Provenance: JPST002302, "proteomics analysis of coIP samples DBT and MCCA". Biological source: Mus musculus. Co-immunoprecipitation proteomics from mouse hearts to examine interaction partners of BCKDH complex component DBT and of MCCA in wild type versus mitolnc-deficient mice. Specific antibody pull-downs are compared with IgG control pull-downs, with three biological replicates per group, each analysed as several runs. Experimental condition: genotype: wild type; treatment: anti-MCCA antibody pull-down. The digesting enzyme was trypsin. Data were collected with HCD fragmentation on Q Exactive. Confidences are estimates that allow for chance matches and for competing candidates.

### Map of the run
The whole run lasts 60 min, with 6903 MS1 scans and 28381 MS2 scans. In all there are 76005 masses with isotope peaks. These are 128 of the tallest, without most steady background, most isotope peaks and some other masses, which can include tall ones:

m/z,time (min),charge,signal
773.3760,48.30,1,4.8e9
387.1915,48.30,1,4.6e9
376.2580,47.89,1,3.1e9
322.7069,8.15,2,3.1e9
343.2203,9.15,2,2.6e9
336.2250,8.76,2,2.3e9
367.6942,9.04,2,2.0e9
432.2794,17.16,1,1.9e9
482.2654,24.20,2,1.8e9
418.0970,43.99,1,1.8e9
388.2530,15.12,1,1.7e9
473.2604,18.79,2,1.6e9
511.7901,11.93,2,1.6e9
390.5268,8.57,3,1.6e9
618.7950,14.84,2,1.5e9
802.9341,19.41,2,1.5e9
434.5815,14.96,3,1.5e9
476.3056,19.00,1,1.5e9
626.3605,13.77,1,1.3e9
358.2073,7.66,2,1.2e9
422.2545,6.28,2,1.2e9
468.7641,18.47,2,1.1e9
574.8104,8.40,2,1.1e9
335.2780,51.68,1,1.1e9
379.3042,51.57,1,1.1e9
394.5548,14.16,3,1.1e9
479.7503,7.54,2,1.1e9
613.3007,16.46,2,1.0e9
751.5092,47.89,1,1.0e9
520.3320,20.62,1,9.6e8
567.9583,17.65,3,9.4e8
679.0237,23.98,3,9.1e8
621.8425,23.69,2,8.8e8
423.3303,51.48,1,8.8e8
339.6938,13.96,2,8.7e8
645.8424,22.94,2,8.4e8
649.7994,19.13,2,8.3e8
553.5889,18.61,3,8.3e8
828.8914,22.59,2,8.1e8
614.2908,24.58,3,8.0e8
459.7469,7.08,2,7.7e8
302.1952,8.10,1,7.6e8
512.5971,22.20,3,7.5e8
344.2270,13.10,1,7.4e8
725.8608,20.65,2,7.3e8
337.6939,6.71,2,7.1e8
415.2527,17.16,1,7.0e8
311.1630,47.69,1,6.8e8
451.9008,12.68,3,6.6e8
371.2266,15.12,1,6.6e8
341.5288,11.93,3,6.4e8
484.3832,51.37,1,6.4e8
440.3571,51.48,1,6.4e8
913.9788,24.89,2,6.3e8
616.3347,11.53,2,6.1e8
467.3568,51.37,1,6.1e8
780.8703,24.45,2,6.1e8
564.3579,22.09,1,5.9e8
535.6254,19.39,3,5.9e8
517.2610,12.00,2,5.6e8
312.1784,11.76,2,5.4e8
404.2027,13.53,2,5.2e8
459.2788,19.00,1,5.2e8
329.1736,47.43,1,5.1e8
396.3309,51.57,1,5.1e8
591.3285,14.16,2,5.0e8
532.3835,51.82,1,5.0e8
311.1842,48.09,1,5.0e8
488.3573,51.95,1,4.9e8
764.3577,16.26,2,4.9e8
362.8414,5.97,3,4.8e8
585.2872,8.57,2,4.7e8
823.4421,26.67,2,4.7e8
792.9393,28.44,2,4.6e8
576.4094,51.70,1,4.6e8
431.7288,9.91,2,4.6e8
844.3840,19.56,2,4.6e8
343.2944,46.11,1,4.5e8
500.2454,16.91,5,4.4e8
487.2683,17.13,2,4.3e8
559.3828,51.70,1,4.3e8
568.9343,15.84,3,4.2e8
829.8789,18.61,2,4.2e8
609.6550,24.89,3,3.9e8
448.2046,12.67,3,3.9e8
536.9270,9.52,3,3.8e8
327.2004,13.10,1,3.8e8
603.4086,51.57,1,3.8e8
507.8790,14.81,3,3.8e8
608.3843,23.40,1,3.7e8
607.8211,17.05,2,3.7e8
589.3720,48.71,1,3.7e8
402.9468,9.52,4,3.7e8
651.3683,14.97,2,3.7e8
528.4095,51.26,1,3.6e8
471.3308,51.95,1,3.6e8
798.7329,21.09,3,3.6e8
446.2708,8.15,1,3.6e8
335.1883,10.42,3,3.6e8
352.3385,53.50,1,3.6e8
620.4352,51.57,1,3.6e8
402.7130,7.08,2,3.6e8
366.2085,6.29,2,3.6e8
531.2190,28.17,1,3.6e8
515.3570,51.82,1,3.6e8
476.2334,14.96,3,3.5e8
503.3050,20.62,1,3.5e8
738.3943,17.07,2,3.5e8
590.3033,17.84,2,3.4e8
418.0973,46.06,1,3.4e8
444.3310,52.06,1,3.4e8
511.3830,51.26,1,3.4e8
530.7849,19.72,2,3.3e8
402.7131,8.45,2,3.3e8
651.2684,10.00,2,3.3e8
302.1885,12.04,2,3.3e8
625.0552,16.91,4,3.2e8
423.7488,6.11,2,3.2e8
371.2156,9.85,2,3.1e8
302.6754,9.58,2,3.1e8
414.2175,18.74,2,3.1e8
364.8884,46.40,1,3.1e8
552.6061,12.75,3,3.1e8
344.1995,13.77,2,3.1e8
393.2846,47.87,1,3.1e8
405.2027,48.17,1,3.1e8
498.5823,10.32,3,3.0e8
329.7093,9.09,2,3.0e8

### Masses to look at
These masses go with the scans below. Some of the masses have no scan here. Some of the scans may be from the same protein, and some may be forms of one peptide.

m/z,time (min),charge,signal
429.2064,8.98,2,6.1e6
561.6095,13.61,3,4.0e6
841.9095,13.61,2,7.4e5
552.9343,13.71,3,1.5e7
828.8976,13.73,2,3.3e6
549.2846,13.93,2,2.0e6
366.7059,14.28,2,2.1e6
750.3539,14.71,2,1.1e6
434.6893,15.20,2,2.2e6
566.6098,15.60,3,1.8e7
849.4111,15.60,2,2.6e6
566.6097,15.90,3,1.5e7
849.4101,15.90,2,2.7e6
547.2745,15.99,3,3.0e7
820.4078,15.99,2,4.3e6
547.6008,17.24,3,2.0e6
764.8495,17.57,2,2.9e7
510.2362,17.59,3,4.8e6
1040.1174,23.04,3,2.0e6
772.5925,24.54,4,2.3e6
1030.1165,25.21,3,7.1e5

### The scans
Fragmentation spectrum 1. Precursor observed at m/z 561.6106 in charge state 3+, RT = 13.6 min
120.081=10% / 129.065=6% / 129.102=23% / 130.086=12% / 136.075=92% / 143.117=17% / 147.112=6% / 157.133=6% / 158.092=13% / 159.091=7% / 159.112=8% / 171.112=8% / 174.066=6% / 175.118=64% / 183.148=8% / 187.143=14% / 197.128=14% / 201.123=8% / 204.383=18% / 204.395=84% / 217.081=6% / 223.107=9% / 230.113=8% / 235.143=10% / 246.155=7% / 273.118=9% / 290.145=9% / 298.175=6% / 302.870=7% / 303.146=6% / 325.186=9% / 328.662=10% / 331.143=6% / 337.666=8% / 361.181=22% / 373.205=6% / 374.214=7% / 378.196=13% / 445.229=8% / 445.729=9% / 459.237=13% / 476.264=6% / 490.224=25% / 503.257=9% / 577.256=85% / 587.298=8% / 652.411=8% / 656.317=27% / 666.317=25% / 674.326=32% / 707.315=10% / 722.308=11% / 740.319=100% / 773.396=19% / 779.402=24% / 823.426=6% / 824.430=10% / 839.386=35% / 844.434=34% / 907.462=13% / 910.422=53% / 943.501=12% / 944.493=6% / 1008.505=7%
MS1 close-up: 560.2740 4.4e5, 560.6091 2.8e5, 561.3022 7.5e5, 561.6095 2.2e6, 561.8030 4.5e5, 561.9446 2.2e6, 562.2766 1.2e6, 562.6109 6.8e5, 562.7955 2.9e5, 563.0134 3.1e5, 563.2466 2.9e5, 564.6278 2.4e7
Best candidate: [Carbamyl]-KMGVQSVAVYSEADR (about even, 55%)
Interpreted peaks: 136.075 (imm. Y); 143.117 (internal-VA-CO); 158.092 (y1-NH3); 171.112 (internal-VA); 175.118 (y1); 217.081 (internal-SE); 273.118 (y2-NH3); 290.145 (y2); 303.146 (b2); 328.662 (b6-H2O++); 337.666 (b6++); 361.181 (y3); 378.196 (b7-H2O++); 459.237 (b4); 490.224 (y4); 577.256 (y5); 587.298 (b5); 656.317 (b6-H2O); 674.326 (b6); 722.308 (y6-H2O); 740.319 (y6); 773.396 (b7); 839.386 (y7); 844.434 (b8); 910.422 (y8); 943.501 (b9)

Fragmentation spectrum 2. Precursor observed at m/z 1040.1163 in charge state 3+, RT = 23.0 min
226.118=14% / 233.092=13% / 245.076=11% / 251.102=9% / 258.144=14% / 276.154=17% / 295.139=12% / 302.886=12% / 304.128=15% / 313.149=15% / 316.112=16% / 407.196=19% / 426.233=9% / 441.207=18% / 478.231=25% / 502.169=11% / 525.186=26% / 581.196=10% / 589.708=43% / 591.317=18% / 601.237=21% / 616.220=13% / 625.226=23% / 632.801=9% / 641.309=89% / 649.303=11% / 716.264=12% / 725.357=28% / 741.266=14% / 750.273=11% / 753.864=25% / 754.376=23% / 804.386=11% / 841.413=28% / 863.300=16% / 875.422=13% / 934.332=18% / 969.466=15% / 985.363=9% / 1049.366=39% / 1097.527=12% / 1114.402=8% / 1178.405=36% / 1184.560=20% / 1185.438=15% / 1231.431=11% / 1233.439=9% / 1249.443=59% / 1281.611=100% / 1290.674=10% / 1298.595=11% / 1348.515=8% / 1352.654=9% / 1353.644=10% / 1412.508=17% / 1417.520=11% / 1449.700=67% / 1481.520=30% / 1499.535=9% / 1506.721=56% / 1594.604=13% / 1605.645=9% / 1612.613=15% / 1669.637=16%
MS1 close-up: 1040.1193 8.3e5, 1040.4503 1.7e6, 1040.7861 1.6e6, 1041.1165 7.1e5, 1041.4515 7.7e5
Best candidate: NSM[Dioxidation]HVDM[Oxidation]ADEAYSIGPAPSQQSYLAMEK (highly likely, 85%)
Interpreted peaks: 226.118 (internal-GPA); 233.092 (internal-YS-H2O); 245.076 (internal-DE); 251.102 (internal-YS); 258.144 (y2-H2O); 276.154 (y2); 295.139 (internal-PSQ-H2O); 313.149 (internal-PSQ); 316.112 (internal-ADE); 407.196 (y3); 441.207 (internal-PSQQ); 478.231 (y4); 502.169 (b4); 525.186 (b9++); 581.196 (b10-NH3++); 589.708 (b10++); 591.317 (y5); 601.237 (b5); 616.220 (b11-H2O++); 625.226 (b11++); 632.801 (y11-NH3++); 641.309 (y11++); 716.264 (b6); 725.357 (y13++); 741.266 (b13-H2O++); 750.273 (b13++); 753.864 (y14++); 754.376 (y6); 841.413 (y7); 863.300 (b7); 934.332 (b8); 969.466 (y8); 985.363 (b9-CH4SO); 1049.366 (b9); 1097.527 (y9); 1114.402 (b10-CH4SO); 1178.405 (b10); 1184.560 (y10); 1185.438 (b11-CH4SO); 1231.431 (b11-H2O); 1249.443 (b11); 1281.611 (y11); 1348.515 (b12-CH4SO); 1352.654 (y12); 1412.508 (b12); 1449.700 (y13); 1481.520 (b13-H2O); 1499.535 (b13); 1506.721 (y14); 1594.604 (b14-H2O); 1605.645 (b15-CH4SO); 1612.613 (b14); 1669.637 (b15)

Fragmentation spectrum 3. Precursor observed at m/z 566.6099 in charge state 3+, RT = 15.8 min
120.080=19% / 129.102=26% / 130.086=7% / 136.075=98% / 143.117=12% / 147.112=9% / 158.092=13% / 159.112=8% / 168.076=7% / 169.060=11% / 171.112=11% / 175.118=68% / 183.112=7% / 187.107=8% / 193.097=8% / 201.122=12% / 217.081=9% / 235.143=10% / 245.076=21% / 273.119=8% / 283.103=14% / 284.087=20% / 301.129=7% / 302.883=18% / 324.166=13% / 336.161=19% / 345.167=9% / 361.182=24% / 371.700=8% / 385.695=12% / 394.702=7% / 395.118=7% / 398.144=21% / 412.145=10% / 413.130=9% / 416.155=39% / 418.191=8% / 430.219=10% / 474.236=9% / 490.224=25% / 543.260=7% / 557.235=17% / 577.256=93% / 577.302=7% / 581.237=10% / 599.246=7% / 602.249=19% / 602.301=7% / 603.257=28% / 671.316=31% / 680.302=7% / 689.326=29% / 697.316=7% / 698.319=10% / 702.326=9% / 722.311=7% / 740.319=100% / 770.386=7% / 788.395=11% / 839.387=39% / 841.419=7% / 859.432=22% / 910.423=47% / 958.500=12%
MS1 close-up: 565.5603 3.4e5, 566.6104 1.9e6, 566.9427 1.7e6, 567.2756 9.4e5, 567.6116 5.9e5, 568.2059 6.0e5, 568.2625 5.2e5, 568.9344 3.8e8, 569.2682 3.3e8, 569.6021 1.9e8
Best candidate: [Acetyl]-KM[Oxidation]GVQSVAVYSEADR (highly likely, 95%)
Interpreted peaks: 136.075 (imm. Y); 143.117 (a1); 158.092 (y1-NH3); 159.112 (internal-SV-CO); 171.112 (b1); 175.118 (y1); 187.107 (internal-SV); 217.081 (internal-SE); 273.119 (y2-NH3); 336.161 (b6-H2O++); 345.167 (b6++); 361.182 (y3); 385.695 (b7-H2O++); 394.702 (b7++); 430.219 (b8++); 474.236 (b4); 490.224 (y4); 577.256 (y5); 602.301 (b5); 671.316 (b6-H2O); 689.326 (b6); 722.311 (y6-H2O); 740.319 (y6); 770.386 (b7-H2O); 788.395 (b7); 839.387 (y7); 841.419 (b8-H2O); 859.432 (b8); 910.423 (y8); 958.500 (b9)

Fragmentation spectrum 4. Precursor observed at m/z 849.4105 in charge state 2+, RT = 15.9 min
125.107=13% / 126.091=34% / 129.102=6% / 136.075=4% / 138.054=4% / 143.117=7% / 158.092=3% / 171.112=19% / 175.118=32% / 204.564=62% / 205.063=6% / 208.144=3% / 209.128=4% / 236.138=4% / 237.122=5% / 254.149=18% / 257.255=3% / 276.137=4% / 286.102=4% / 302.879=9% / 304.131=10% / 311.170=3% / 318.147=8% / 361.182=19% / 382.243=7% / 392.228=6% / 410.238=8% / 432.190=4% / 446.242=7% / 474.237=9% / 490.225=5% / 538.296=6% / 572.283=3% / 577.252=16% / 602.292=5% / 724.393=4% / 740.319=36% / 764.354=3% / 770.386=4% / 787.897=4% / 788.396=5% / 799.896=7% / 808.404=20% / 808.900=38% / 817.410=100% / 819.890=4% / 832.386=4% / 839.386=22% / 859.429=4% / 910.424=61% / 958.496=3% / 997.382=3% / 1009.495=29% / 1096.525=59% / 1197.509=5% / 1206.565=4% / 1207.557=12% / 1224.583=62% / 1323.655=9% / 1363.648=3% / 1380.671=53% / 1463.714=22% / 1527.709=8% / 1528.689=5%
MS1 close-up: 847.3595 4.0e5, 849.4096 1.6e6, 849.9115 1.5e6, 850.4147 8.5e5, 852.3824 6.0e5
Same neutral mass as scan 3, at another charge and at about the same time. A modification may sit on another residue here, which would move the fragments between the two sites. The peaks in common include scan 3's b9, y1, y3, y4, y5, y6, y7 and y8.
Best candidate: K[Acetyl]M[Oxidation]GVQSVAVYSEADR (highly likely, 85%); alternatively [Acetyl]-KM[Oxidation]GVQSVAVYSEADR (less likely, 15%)
Interpreted peaks under the best match: 126.091 (imm. K(ac)-NH3); 136.075 (imm. Y); 143.117 (a1); 158.092 (y1-NH3); 171.112 (internal-VA); 175.118 (y1); 205.063 (internal-M[Oxidation]G); 254.149 (b2-CH4SO); 304.131 (internal-M[Oxidation]GV); 311.170 (b3-CH4SO); 318.147 (b2); 361.182 (y3); 410.238 (b4-CH4SO); 432.190 (internal-M[Oxidation]GVQ); 446.242 (a4); 474.237 (b4); 490.225 (y4); 538.296 (b5-CH4SO); 577.252 (y5); 602.292 (b5); 724.393 (b7-CH4SO); 740.319 (y6); 764.354 (y14++); 770.386 (b7-H2O); 788.396 (b7); 817.410 (parent-CH4SO++); 839.386 (y7); 859.429 (b8); 910.424 (y8); 958.496 (b9); 1009.495 (y9); 1096.525 (y10); 1206.565 (y11-H2O); 1207.557 (y11-NH3); 1224.583 (y11); 1323.655 (y12); 1363.648 (y13-NH3); 1380.671 (y13); 1463.714 (y14-CH4SO); 1527.709 (y14)

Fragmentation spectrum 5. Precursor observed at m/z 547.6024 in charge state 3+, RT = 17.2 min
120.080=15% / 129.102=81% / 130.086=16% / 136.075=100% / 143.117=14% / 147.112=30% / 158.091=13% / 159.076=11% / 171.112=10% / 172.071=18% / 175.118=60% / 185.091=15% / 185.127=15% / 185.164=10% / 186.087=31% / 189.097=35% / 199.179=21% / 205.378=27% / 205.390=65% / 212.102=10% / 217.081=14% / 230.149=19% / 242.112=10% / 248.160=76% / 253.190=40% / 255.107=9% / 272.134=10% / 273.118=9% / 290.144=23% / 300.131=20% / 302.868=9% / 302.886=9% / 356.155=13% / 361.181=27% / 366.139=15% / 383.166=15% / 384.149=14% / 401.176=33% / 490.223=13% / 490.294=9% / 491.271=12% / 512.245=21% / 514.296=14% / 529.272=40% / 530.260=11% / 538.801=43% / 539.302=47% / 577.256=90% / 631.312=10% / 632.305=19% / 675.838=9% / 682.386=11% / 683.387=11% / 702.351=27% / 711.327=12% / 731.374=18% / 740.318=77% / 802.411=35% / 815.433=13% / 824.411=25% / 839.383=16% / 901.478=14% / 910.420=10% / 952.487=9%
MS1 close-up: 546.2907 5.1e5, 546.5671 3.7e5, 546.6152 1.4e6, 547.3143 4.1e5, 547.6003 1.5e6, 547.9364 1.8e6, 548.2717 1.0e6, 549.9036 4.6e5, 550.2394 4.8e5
Against scan 4, the neutral mass is about 57.02 Da lighter. The peaks in common include that scan's y1, y3, y4, y5, y6, y7 and y8. Moved by the same mass: that scan's b7 to 731.374, b8 to 802.411, b9 to 901.478.
Best candidate: KMGVQ[Deamidated]SVAVYSEADR (highly likely, 95%)
Interpreted peaks: 136.075 (imm. Y); 158.091 (y1-NH3); 175.118 (y1); 272.134 (y2-H2O); 273.118 (y2-NH3); 290.144 (y2); 361.181 (y3); 490.223 (y4); 577.256 (y5); 632.305 (b6); 731.374 (b7); 740.318 (y6); 802.411 (b8); 839.383 (y7); 901.478 (b9); 910.420 (y8)

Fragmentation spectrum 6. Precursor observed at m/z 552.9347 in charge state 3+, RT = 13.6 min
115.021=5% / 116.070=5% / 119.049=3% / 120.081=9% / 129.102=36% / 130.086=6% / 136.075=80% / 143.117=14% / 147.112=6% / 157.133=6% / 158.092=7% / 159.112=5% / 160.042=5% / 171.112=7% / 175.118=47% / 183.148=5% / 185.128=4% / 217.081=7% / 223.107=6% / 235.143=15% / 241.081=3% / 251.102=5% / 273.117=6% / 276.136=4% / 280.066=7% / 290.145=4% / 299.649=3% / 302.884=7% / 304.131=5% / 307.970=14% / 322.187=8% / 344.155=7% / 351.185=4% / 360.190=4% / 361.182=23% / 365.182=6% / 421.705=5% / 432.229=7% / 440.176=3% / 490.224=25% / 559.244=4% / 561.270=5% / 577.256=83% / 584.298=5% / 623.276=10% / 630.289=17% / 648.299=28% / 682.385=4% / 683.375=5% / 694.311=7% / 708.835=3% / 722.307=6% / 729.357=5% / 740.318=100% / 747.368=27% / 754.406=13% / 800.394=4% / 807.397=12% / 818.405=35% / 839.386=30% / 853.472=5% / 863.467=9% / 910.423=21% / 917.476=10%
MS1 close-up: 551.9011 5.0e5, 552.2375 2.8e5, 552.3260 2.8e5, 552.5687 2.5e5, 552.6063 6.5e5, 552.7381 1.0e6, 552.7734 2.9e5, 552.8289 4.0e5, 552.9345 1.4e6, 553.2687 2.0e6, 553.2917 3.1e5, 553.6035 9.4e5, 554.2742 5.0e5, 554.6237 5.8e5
Against scan 5, this peptide measures about 16.00 Da heavier. Shared peaks include scan 5's y1, y2, y3, y4, y5, y6, y7 and y8. Moved by the same mass: scan 5's b6 to 648.299, b7 to 747.368, b8 to 818.405, b9 to 917.476.
Best candidate: KM[Oxidation]GVQ[Deamidated]SVAVYSEADR (almost certain, 99%)
Interpreted peaks: 136.075 (imm. Y); 143.117 (internal-VA-CO); 158.092 (y1-NH3); 171.112 (internal-VA); 175.118 (y1); 217.081 (internal-Q[Deamidated]S); 223.107 (internal-YS-CO); 251.102 (internal-YS); 273.117 (y2-NH3); 276.136 (b2); 290.145 (y2); 304.131 (internal-M[Oxidation]GV); 344.155 (y3-NH3); 361.182 (y3); 365.182 (b7-H2O++); 432.229 (b4); 490.224 (y4); 559.244 (y5-H2O); 561.270 (b5); 577.256 (y5); 584.298 (b6-CH4SO); 630.289 (b6-H2O); 648.299 (b6); 683.375 (b7-CH4SO); 722.307 (y6-H2O); 729.357 (b7-H2O); 740.318 (y6); 747.368 (b7); 754.406 (b8-CH4SO); 800.394 (b8-H2O); 818.405 (b8); 839.386 (y7); 853.472 (b9-CH4SO); 910.423 (y8); 917.476 (b9)

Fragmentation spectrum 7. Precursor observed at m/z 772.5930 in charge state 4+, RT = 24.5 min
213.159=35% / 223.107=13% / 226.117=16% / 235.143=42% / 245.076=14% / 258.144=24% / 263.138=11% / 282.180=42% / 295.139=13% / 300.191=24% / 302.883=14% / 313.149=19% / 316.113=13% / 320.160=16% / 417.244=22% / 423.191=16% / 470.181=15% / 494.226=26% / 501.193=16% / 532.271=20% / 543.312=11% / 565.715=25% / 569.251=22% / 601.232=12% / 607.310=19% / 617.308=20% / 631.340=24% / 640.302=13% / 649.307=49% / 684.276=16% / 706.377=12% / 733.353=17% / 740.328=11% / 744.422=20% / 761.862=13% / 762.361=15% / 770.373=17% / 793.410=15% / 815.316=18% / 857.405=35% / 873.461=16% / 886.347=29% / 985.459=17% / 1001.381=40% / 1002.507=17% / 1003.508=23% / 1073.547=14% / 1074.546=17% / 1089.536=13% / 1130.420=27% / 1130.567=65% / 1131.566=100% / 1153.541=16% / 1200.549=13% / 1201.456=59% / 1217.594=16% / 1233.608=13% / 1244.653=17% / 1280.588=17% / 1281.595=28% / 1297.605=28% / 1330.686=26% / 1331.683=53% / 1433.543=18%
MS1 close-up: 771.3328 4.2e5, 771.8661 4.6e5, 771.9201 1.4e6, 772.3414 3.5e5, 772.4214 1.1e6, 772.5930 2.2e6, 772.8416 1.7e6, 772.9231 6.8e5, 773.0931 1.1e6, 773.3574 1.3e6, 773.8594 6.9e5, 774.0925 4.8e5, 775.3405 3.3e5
Best candidate: NSMHVDMADEAYSIGPAPSQQSYLAM[Oxidation]EK picked at isotope +1 (almost certain, 99%)
Interpreted peaks: 226.117 (internal-GPA); 245.076 (internal-DE); 258.144 (y2-H2O); 295.139 (internal-PSQ-H2O); 313.149 (internal-PSQ); 316.113 (internal-ADE); 423.191 (y3); 470.181 (b4); 494.226 (y4); 501.193 (b9++); 543.312 (y5-CH4SO); 565.715 (b10++); 569.251 (b5); 601.232 (b11++); 607.310 (y5); 617.308 (y11-CH4SO++); 640.302 (y11-H2O++); 649.307 (y11++); 684.276 (b6); 706.377 (y6-CH4SO); 733.353 (y13++); 761.862 (y14++); 762.361 (y14++ M+1); 770.373 (y6); 793.410 (y7-CH4SO); 815.316 (b7); 857.405 (y7); 886.347 (b8); 985.459 (y8); 1001.381 (b9); 1130.420 (b10); 1200.549 (y10); 1201.456 (b11); 1233.608 (y11-CH4SO); 1280.588 (y11-NH3); 1281.595 (y11-NH3 M+1); 1297.605 (y11); 1433.543 (b13-H2O)

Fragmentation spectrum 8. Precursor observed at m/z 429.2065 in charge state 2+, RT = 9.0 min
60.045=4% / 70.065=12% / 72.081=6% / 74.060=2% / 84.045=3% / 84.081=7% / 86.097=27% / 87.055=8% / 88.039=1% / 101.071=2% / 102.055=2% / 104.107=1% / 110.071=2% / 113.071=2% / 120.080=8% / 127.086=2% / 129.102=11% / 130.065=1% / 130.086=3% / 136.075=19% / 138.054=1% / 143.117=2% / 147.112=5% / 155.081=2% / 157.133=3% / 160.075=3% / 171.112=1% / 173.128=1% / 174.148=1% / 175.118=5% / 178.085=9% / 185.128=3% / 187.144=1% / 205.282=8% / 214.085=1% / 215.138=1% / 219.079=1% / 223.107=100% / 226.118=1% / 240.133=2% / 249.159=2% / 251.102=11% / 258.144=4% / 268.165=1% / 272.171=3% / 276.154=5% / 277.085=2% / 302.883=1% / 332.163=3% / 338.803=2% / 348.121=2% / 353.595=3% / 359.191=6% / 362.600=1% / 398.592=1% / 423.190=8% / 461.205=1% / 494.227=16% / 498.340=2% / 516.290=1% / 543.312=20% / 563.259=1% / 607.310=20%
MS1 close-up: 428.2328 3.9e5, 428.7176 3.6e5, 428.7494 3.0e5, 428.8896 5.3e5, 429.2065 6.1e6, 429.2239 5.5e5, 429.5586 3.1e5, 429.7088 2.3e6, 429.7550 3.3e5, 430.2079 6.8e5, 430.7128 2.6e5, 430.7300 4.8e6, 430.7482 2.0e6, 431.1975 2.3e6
Best candidate: SYLAM[Oxidation]EK (almost certain, 99%)
Interpreted peaks: 60.045 (a1); 84.045 (imm. E-H2O); 84.081 (imm. K-NH3); 86.097 (imm. L/I); 102.055 (imm. E); 129.102 (y1-H2O); 130.086 (y1-NH3); 136.075 (imm. Y); 147.112 (y1); 157.133 (internal-LA-CO); 185.128 (internal-LA); 219.079 (internal-AM[Oxidation]); 223.107 (a2); 251.102 (b2); 258.144 (y2-H2O); 276.154 (y2); 277.085 (internal-M[Oxidation]E); 332.163 (internal-LAM[Oxidation]); 348.121 (internal-AM[Oxidation]E); 359.191 (y3-CH4SO); 423.190 (y3); 461.205 (internal-LAM[Oxidation]E); 494.227 (y4); 543.312 (y5-CH4SO); 607.310 (y5)

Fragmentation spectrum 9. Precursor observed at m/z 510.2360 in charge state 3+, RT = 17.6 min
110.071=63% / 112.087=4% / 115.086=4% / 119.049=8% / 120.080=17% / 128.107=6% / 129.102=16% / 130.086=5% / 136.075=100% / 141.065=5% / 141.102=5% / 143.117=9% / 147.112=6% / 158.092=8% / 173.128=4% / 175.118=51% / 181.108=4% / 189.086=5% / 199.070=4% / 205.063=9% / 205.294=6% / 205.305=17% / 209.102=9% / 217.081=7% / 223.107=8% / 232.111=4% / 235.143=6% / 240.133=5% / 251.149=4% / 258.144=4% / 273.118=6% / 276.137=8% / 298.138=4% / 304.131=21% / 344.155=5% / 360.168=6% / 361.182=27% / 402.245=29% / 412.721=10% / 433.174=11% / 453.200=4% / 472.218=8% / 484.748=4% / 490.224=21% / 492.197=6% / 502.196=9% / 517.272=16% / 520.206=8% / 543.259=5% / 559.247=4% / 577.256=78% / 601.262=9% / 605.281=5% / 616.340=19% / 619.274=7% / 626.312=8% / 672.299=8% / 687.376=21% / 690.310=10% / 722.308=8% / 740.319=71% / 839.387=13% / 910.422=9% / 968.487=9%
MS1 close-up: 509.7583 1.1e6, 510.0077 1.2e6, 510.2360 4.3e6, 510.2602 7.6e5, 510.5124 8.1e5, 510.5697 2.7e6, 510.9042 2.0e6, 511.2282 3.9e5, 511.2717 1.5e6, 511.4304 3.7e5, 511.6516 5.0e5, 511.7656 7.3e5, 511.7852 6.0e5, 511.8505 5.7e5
Compared with scan 6, the neutral mass is about 128.10 Da lighter. The peaks in common include that scan's y1, y3, y4, y5, y6, y7 and y8. Shifted by that mass: scan 6's b4 to 304.131 (b3 here), b5 to 433.174 (b4 here), b6 to 520.206 (b5 here), b7 to 619.274 (b6 here), b8 to 690.310 (b7 here).
Best candidate: M[Oxidation]GVQ[Deamidated]SVAVYSEADR (almost certain, 99%)
Interpreted peaks: 112.087 (imm. R-NH3); 136.075 (imm. Y); 141.065 (b2-CH4SO); 158.092 (y1-NH3); 175.118 (y1); 189.086 (internal-Q[Deamidated]S-CO); 199.070 (internal-Q[Deamidated]S-H2O); 205.063 (b2); 217.081 (internal-Q[Deamidated]S); 240.133 (b3-CH4SO); 258.144 (internal-SVA); 273.118 (y2-NH3); 276.137 (a3); 304.131 (b3); 344.155 (y3-NH3); 361.182 (y3); 433.174 (b4); 472.218 (y4-H2O); 490.224 (y4); 502.196 (b5-H2O); 520.206 (b5); 559.247 (y5-H2O); 577.256 (y5); 601.262 (b6-H2O); 619.274 (b6); 626.312 (b7-CH4SO); 672.299 (b7-H2O); 690.310 (b7); 722.308 (y6-H2O); 740.319 (y6); 839.387 (y7); 910.422 (y8)

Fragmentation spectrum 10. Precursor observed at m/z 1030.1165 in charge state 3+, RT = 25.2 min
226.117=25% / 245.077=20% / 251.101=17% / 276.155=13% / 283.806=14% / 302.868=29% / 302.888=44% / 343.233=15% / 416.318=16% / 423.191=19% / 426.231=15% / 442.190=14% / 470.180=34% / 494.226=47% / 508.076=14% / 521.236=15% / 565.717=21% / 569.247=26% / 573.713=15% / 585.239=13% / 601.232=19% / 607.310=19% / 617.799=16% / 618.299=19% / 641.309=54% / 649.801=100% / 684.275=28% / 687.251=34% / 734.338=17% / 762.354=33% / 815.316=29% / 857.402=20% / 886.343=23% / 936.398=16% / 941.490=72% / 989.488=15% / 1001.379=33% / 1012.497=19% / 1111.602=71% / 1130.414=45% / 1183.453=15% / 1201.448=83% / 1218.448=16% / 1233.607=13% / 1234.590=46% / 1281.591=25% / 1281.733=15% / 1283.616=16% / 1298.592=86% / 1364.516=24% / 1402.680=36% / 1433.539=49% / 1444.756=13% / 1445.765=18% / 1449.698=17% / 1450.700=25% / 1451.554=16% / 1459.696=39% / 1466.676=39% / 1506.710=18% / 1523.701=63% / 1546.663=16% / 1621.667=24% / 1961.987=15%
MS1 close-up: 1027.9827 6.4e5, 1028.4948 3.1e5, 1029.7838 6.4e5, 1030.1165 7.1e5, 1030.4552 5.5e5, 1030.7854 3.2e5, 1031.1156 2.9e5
Best candidate: NSMHVDMADEAYSIGPAPSQQ[Deamidated]SYLAM[Oxidation]EK picked at isotope +1 (about even, 50%); alternatively NSMHVDMADEAYSIGPAPSQ[Deamidated]QSYLAM[Oxidation]EK picked at isotope +1 (about even, 40%)
Interpreted peaks under the best match: 226.117 (internal-GPA); 245.077 (internal-DE); 251.101 (internal-YS); 276.155 (y2); 423.191 (y3); 442.190 (internal-PSQQ[Deamidated]); 470.180 (b4); 494.226 (y4); 565.717 (b10++); 569.247 (b5); 601.232 (b11++); 607.310 (y5); 617.799 (y11-CH4SO++); 618.299 (y11-CH4SO++ M+1); 649.801 (y11++); 684.275 (b6); 762.354 (y14++); 815.316 (b7); 857.402 (y7); 886.343 (b8); 1001.379 (b9); 1130.414 (b10); 1183.453 (b11-H2O); 1201.448 (b11); 1234.590 (y11-CH4SO); 1298.592 (y11); 1364.516 (b12); 1402.680 (y13-CH4SO); 1433.539 (b13-H2O); 1451.554 (b13); 1459.696 (y14-CH4SO); 1466.676 (y13); 1523.701 (y14); 1621.667 (b15)

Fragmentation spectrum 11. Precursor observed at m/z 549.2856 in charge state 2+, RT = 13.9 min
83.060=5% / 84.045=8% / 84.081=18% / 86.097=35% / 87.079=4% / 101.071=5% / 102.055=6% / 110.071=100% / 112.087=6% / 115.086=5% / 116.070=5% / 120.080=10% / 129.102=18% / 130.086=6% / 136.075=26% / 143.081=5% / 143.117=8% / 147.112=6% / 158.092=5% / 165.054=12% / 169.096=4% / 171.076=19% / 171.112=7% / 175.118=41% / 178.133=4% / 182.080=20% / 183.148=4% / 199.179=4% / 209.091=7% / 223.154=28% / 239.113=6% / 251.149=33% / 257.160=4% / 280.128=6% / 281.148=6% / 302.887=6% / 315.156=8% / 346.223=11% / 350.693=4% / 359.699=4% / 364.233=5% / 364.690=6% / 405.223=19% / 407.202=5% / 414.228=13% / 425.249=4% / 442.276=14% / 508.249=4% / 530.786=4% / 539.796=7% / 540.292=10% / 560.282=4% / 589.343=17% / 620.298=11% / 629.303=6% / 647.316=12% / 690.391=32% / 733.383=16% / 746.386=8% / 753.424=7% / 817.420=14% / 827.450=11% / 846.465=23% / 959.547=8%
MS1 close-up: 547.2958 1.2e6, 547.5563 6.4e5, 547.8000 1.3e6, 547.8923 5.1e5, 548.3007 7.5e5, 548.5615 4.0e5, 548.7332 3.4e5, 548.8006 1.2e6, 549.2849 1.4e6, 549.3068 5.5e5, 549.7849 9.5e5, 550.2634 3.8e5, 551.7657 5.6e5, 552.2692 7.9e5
Best candidate: KM[Oxidation]GVQSVAVY (highly likely, 85%)
Interpreted peaks: 84.045 (imm. Q-NH3); 84.081 (imm. K-NH3); 101.071 (imm. Q); 136.075 (imm. Y); 182.080 (y1); 281.148 (y2); 315.156 (b6-H2O++); 364.690 (b7-H2O++); 560.282 (b5); 629.303 (b6-H2O); 647.316 (b6); 746.386 (b7); 753.424 (b8-CH4SO); 817.420 (b8)

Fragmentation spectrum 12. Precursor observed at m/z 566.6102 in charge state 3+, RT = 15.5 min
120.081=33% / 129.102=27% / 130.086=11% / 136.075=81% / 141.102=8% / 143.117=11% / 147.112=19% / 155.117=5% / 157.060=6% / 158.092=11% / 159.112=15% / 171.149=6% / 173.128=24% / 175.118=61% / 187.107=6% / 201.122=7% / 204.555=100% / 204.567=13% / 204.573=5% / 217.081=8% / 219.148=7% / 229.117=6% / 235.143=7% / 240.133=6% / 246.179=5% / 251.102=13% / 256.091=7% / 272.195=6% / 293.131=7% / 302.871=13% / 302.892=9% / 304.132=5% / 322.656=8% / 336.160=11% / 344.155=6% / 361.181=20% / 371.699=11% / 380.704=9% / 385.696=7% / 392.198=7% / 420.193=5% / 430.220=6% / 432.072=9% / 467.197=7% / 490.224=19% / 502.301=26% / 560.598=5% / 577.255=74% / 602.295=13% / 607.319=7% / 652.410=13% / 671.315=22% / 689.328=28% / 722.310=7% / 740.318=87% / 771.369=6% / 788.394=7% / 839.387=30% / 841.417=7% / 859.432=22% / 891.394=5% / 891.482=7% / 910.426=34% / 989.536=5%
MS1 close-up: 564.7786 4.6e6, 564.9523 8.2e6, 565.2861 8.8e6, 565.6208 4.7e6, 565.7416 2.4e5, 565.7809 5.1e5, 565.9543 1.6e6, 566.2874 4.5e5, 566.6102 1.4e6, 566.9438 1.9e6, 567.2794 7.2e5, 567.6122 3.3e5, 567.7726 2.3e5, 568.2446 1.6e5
Same precursor as scan 3 and at about the same time. Recurring here: scan 3's b8++, y1, y3, y4, y5, y6, y7 and y8.
Best candidate: [Acetyl]-KM[Oxidation]GVQSVAVYSEADR (more likely than not, 80%); alternatively K[Acetyl]M[Oxidation]GVQSVAVYSEADR (less likely, 15%)
Interpreted peaks under the best match: 136.075 (imm. Y); 143.117 (a1); 158.092 (y1-NH3); 159.112 (internal-SV-CO); 175.118 (y1); 187.107 (internal-SV); 217.081 (internal-SE); 251.102 (internal-YS); 304.132 (internal-M[Oxidation]GV); 336.160 (b6-H2O++); 344.155 (y3-NH3); 361.181 (y3); 385.696 (b7-H2O++); 420.193 (y7++); 430.220 (b8++); 490.224 (y4); 577.255 (y5); 602.295 (b5); 671.315 (b6-H2O); 689.328 (b6); 722.310 (y6-H2O); 740.318 (y6); 771.369 (b7-NH3); 788.394 (b7); 839.387 (y7); 841.417 (b8-H2O); 859.432 (b8); 910.426 (y8)

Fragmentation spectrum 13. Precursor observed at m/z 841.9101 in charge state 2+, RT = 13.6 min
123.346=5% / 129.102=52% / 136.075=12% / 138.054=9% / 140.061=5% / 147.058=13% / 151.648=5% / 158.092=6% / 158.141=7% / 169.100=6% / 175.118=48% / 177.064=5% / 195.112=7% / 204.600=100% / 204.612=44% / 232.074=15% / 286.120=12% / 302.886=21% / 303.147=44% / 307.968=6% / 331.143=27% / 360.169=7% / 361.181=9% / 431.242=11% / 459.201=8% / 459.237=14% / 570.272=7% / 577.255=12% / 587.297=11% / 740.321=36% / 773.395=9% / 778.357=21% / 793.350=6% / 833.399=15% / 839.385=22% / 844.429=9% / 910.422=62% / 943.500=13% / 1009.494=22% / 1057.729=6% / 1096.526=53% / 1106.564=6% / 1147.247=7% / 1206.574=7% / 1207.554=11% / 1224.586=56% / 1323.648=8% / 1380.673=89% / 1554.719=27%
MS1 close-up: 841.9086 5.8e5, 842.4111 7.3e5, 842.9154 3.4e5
Best candidate: unknown

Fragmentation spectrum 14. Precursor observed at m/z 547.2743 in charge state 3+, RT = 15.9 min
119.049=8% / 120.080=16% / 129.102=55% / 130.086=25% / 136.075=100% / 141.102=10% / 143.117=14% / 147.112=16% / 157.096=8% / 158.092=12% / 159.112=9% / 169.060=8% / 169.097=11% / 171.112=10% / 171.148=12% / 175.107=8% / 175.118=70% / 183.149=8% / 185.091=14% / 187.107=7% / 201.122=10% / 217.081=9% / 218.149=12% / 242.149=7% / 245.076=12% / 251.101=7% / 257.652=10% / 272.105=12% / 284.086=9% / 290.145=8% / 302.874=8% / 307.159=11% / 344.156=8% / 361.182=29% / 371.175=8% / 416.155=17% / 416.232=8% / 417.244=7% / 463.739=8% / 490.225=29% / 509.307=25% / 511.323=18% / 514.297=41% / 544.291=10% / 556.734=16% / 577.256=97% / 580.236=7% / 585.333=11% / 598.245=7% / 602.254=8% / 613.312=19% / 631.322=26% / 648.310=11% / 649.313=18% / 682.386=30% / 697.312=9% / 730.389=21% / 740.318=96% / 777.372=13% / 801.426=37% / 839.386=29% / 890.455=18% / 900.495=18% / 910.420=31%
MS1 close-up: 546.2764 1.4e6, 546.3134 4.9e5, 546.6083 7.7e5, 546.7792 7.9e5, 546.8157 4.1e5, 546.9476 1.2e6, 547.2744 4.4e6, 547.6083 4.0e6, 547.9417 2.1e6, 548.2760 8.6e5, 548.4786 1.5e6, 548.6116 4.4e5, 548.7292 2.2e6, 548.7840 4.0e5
Against scan 5, the neutral mass is about 0.98 Da lighter. Shared peaks include that scan's y1, y2, y3, y4, y5, y6, y7 and y8. Shifted by that mass: scan 5's b6 to 631.322, b7 to 730.389, b8 to 801.426, b9 to 900.495.
Best candidate: KMGVQSVAVYSEADR (almost certain, 99%)
Interpreted peaks: 129.102 (internal-GV-CO); 136.075 (imm. Y); 143.117 (internal-VA-CO); 157.096 (internal-GV); 158.092 (y1-NH3); 159.112 (internal-SV-CO); 169.097 (internal-SV-H2O); 171.112 (internal-VA); 175.118 (y1); 187.107 (internal-SV); 217.081 (internal-SE); 251.101 (internal-YS); 290.145 (y2); 307.159 (b6-H2O++); 344.156 (y3-NH3); 361.182 (y3); 416.232 (b4); 490.225 (y4); 544.291 (b5); 577.256 (y5); 613.312 (b6-H2O); 631.322 (b6); 730.389 (b7); 740.318 (y6); 801.426 (b8); 839.386 (y7); 900.495 (b9); 910.420 (y8)

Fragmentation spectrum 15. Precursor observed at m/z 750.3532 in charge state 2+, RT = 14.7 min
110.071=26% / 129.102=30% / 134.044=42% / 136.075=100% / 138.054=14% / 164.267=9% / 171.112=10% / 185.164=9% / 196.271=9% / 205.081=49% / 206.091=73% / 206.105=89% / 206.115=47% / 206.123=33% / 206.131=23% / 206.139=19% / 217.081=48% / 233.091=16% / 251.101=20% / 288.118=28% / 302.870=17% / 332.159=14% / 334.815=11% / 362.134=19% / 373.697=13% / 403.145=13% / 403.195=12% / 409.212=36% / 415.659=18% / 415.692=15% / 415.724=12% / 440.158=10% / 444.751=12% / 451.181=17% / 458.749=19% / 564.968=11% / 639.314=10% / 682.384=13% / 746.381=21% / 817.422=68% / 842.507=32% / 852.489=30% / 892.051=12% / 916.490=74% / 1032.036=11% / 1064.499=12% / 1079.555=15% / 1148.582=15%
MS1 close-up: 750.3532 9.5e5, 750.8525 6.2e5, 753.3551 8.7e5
Best candidate: KM[Oxidation]GVQSVAVYSEAD (more likely than not, 80%)
Interpreted peaks: 134.044 (y1); 136.075 (imm. Y); 205.081 (y2); 288.118 (internal-SEA); 373.697 (b7++); 403.145 (y4-H2O); 409.212 (b8++); 451.181 (internal-YSEA); 458.749 (b9++); 639.314 (b12-H2O++); 682.384 (b7-CH4SO); 746.381 (b7); 817.422 (b8); 852.489 (b9-CH4SO); 916.490 (b9); 1079.555 (b10); 1148.582 (b11-H2O)

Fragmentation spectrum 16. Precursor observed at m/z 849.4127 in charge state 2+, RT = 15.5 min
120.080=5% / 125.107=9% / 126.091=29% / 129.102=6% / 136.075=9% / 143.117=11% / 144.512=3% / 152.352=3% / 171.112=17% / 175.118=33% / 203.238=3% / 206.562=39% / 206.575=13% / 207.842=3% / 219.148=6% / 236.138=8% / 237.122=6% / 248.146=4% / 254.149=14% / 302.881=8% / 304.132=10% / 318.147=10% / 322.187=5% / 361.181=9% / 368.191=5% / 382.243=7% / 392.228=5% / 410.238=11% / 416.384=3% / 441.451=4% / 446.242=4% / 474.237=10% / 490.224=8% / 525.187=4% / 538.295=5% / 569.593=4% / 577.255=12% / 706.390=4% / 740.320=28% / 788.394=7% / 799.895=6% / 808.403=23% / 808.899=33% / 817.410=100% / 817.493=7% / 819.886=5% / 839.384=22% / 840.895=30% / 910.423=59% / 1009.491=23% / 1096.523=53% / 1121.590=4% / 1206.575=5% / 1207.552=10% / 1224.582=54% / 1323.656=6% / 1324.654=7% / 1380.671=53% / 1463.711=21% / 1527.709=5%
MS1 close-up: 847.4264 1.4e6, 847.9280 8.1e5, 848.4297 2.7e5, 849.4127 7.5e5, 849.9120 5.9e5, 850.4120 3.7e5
The same neutral mass as scan 3, at another charge and at about the same time. A modification may sit on another residue here, which would move the fragments between the two sites. Shared peaks include scan 3's b7, y1, y3, y4, y5, y6, y7 and y8.
Best candidate: K[Acetyl]M[Oxidation]GVQSVAVYSEADR (more likely than not, 80%); alternatively [Acetyl]-KM[Oxidation]GVQSVAVYSEADR (less likely, 20%)
Interpreted peaks under the best match: 126.091 (imm. K(ac)-NH3); 136.075 (imm. Y); 143.117 (a1); 171.112 (internal-VA); 175.118 (y1); 254.149 (b2-CH4SO); 304.132 (internal-M[Oxidation]GV); 318.147 (b2); 361.181 (y3); 410.238 (b4-CH4SO); 446.242 (a4); 474.237 (b4); 490.224 (y4); 538.295 (b5-CH4SO); 577.255 (y5); 740.320 (y6); 788.394 (b7); 817.410 (parent-CH4SO++); 839.384 (y7); 840.895 (parent-NH3++); 910.423 (y8); 1009.491 (y9); 1096.523 (y10); 1206.575 (y11-H2O); 1207.552 (y11-NH3); 1224.582 (y11); 1323.656 (y12); 1324.654 (y12 M+1); 1380.671 (y13); 1463.711 (y14-CH4SO); 1527.709 (y14)

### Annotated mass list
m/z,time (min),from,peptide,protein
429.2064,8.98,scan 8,SYLAM[Oxidation]EK,Mccc1
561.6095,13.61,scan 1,[Carbamyl]-KMGVQSVAVYSEADR (uncertain),"Mccc1, if the peptide is right"
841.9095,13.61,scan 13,not assigned,-
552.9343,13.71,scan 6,KM[Oxidation]GVQ[Deamidated]SVAVYSEADR,Mccc1
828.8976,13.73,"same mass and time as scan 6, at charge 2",KM[Oxidation]GVQ[Deamidated]SVAVYSEADR,Mccc1
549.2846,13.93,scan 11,KM[Oxidation]GVQSVAVY,Mccc1
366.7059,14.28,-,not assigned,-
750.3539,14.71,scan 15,KM[Oxidation]GVQSVAVYSEAD (uncertain),"Mccc1, if the peptide is right"
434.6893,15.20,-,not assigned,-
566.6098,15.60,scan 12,[Acetyl]-KM[Oxidation]GVQSVAVYSEADR (site uncertain),Mccc1
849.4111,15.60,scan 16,K[Acetyl]M[Oxidation]GVQSVAVYSEADR (site uncertain),Mccc1
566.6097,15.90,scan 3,[Acetyl]-KM[Oxidation]GVQSVAVYSEADR,Mccc1
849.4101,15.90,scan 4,K[Acetyl]M[Oxidation]GVQSVAVYSEADR (site uncertain),Mccc1
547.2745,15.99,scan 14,KMGVQSVAVYSEADR,Mccc1
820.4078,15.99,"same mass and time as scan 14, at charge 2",KMGVQSVAVYSEADR,Mccc1
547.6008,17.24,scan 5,KMGVQ[Deamidated]SVAVYSEADR,Mccc1
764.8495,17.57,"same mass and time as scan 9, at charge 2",M[Oxidation]GVQ[Deamidated]SVAVYSEADR,Mccc1
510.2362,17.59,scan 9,M[Oxidation]GVQ[Deamidated]SVAVYSEADR,Mccc1
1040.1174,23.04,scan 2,NSM[Dioxidation]HVDM[Oxidation]ADEAYSIGPAPSQQSYLAMEK,Mccc1
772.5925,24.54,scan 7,NSMHVDMADEAYSIGPAPSQQSYLAM[Oxidation]EK picked at isotope +1,Mccc1
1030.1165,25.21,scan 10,NSMHVDMADEAYSIGPAPSQQ[Deamidated]SYLAM[Oxidation]EK picked at isotope +1 (uncertain),Mccc1

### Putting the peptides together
- Scans 2, 3, 4, 5, 6, 7, 8, 9, 10, 11, 12, 14 and 16: 5 peptides of Methylcrotonoyl-CoA carboxylase subunit alpha, mitochondrial (Mccc1, Q99MR8). These scans cover residues 66-108 of its 717 residues. Scans 1 and 15 may belong here too.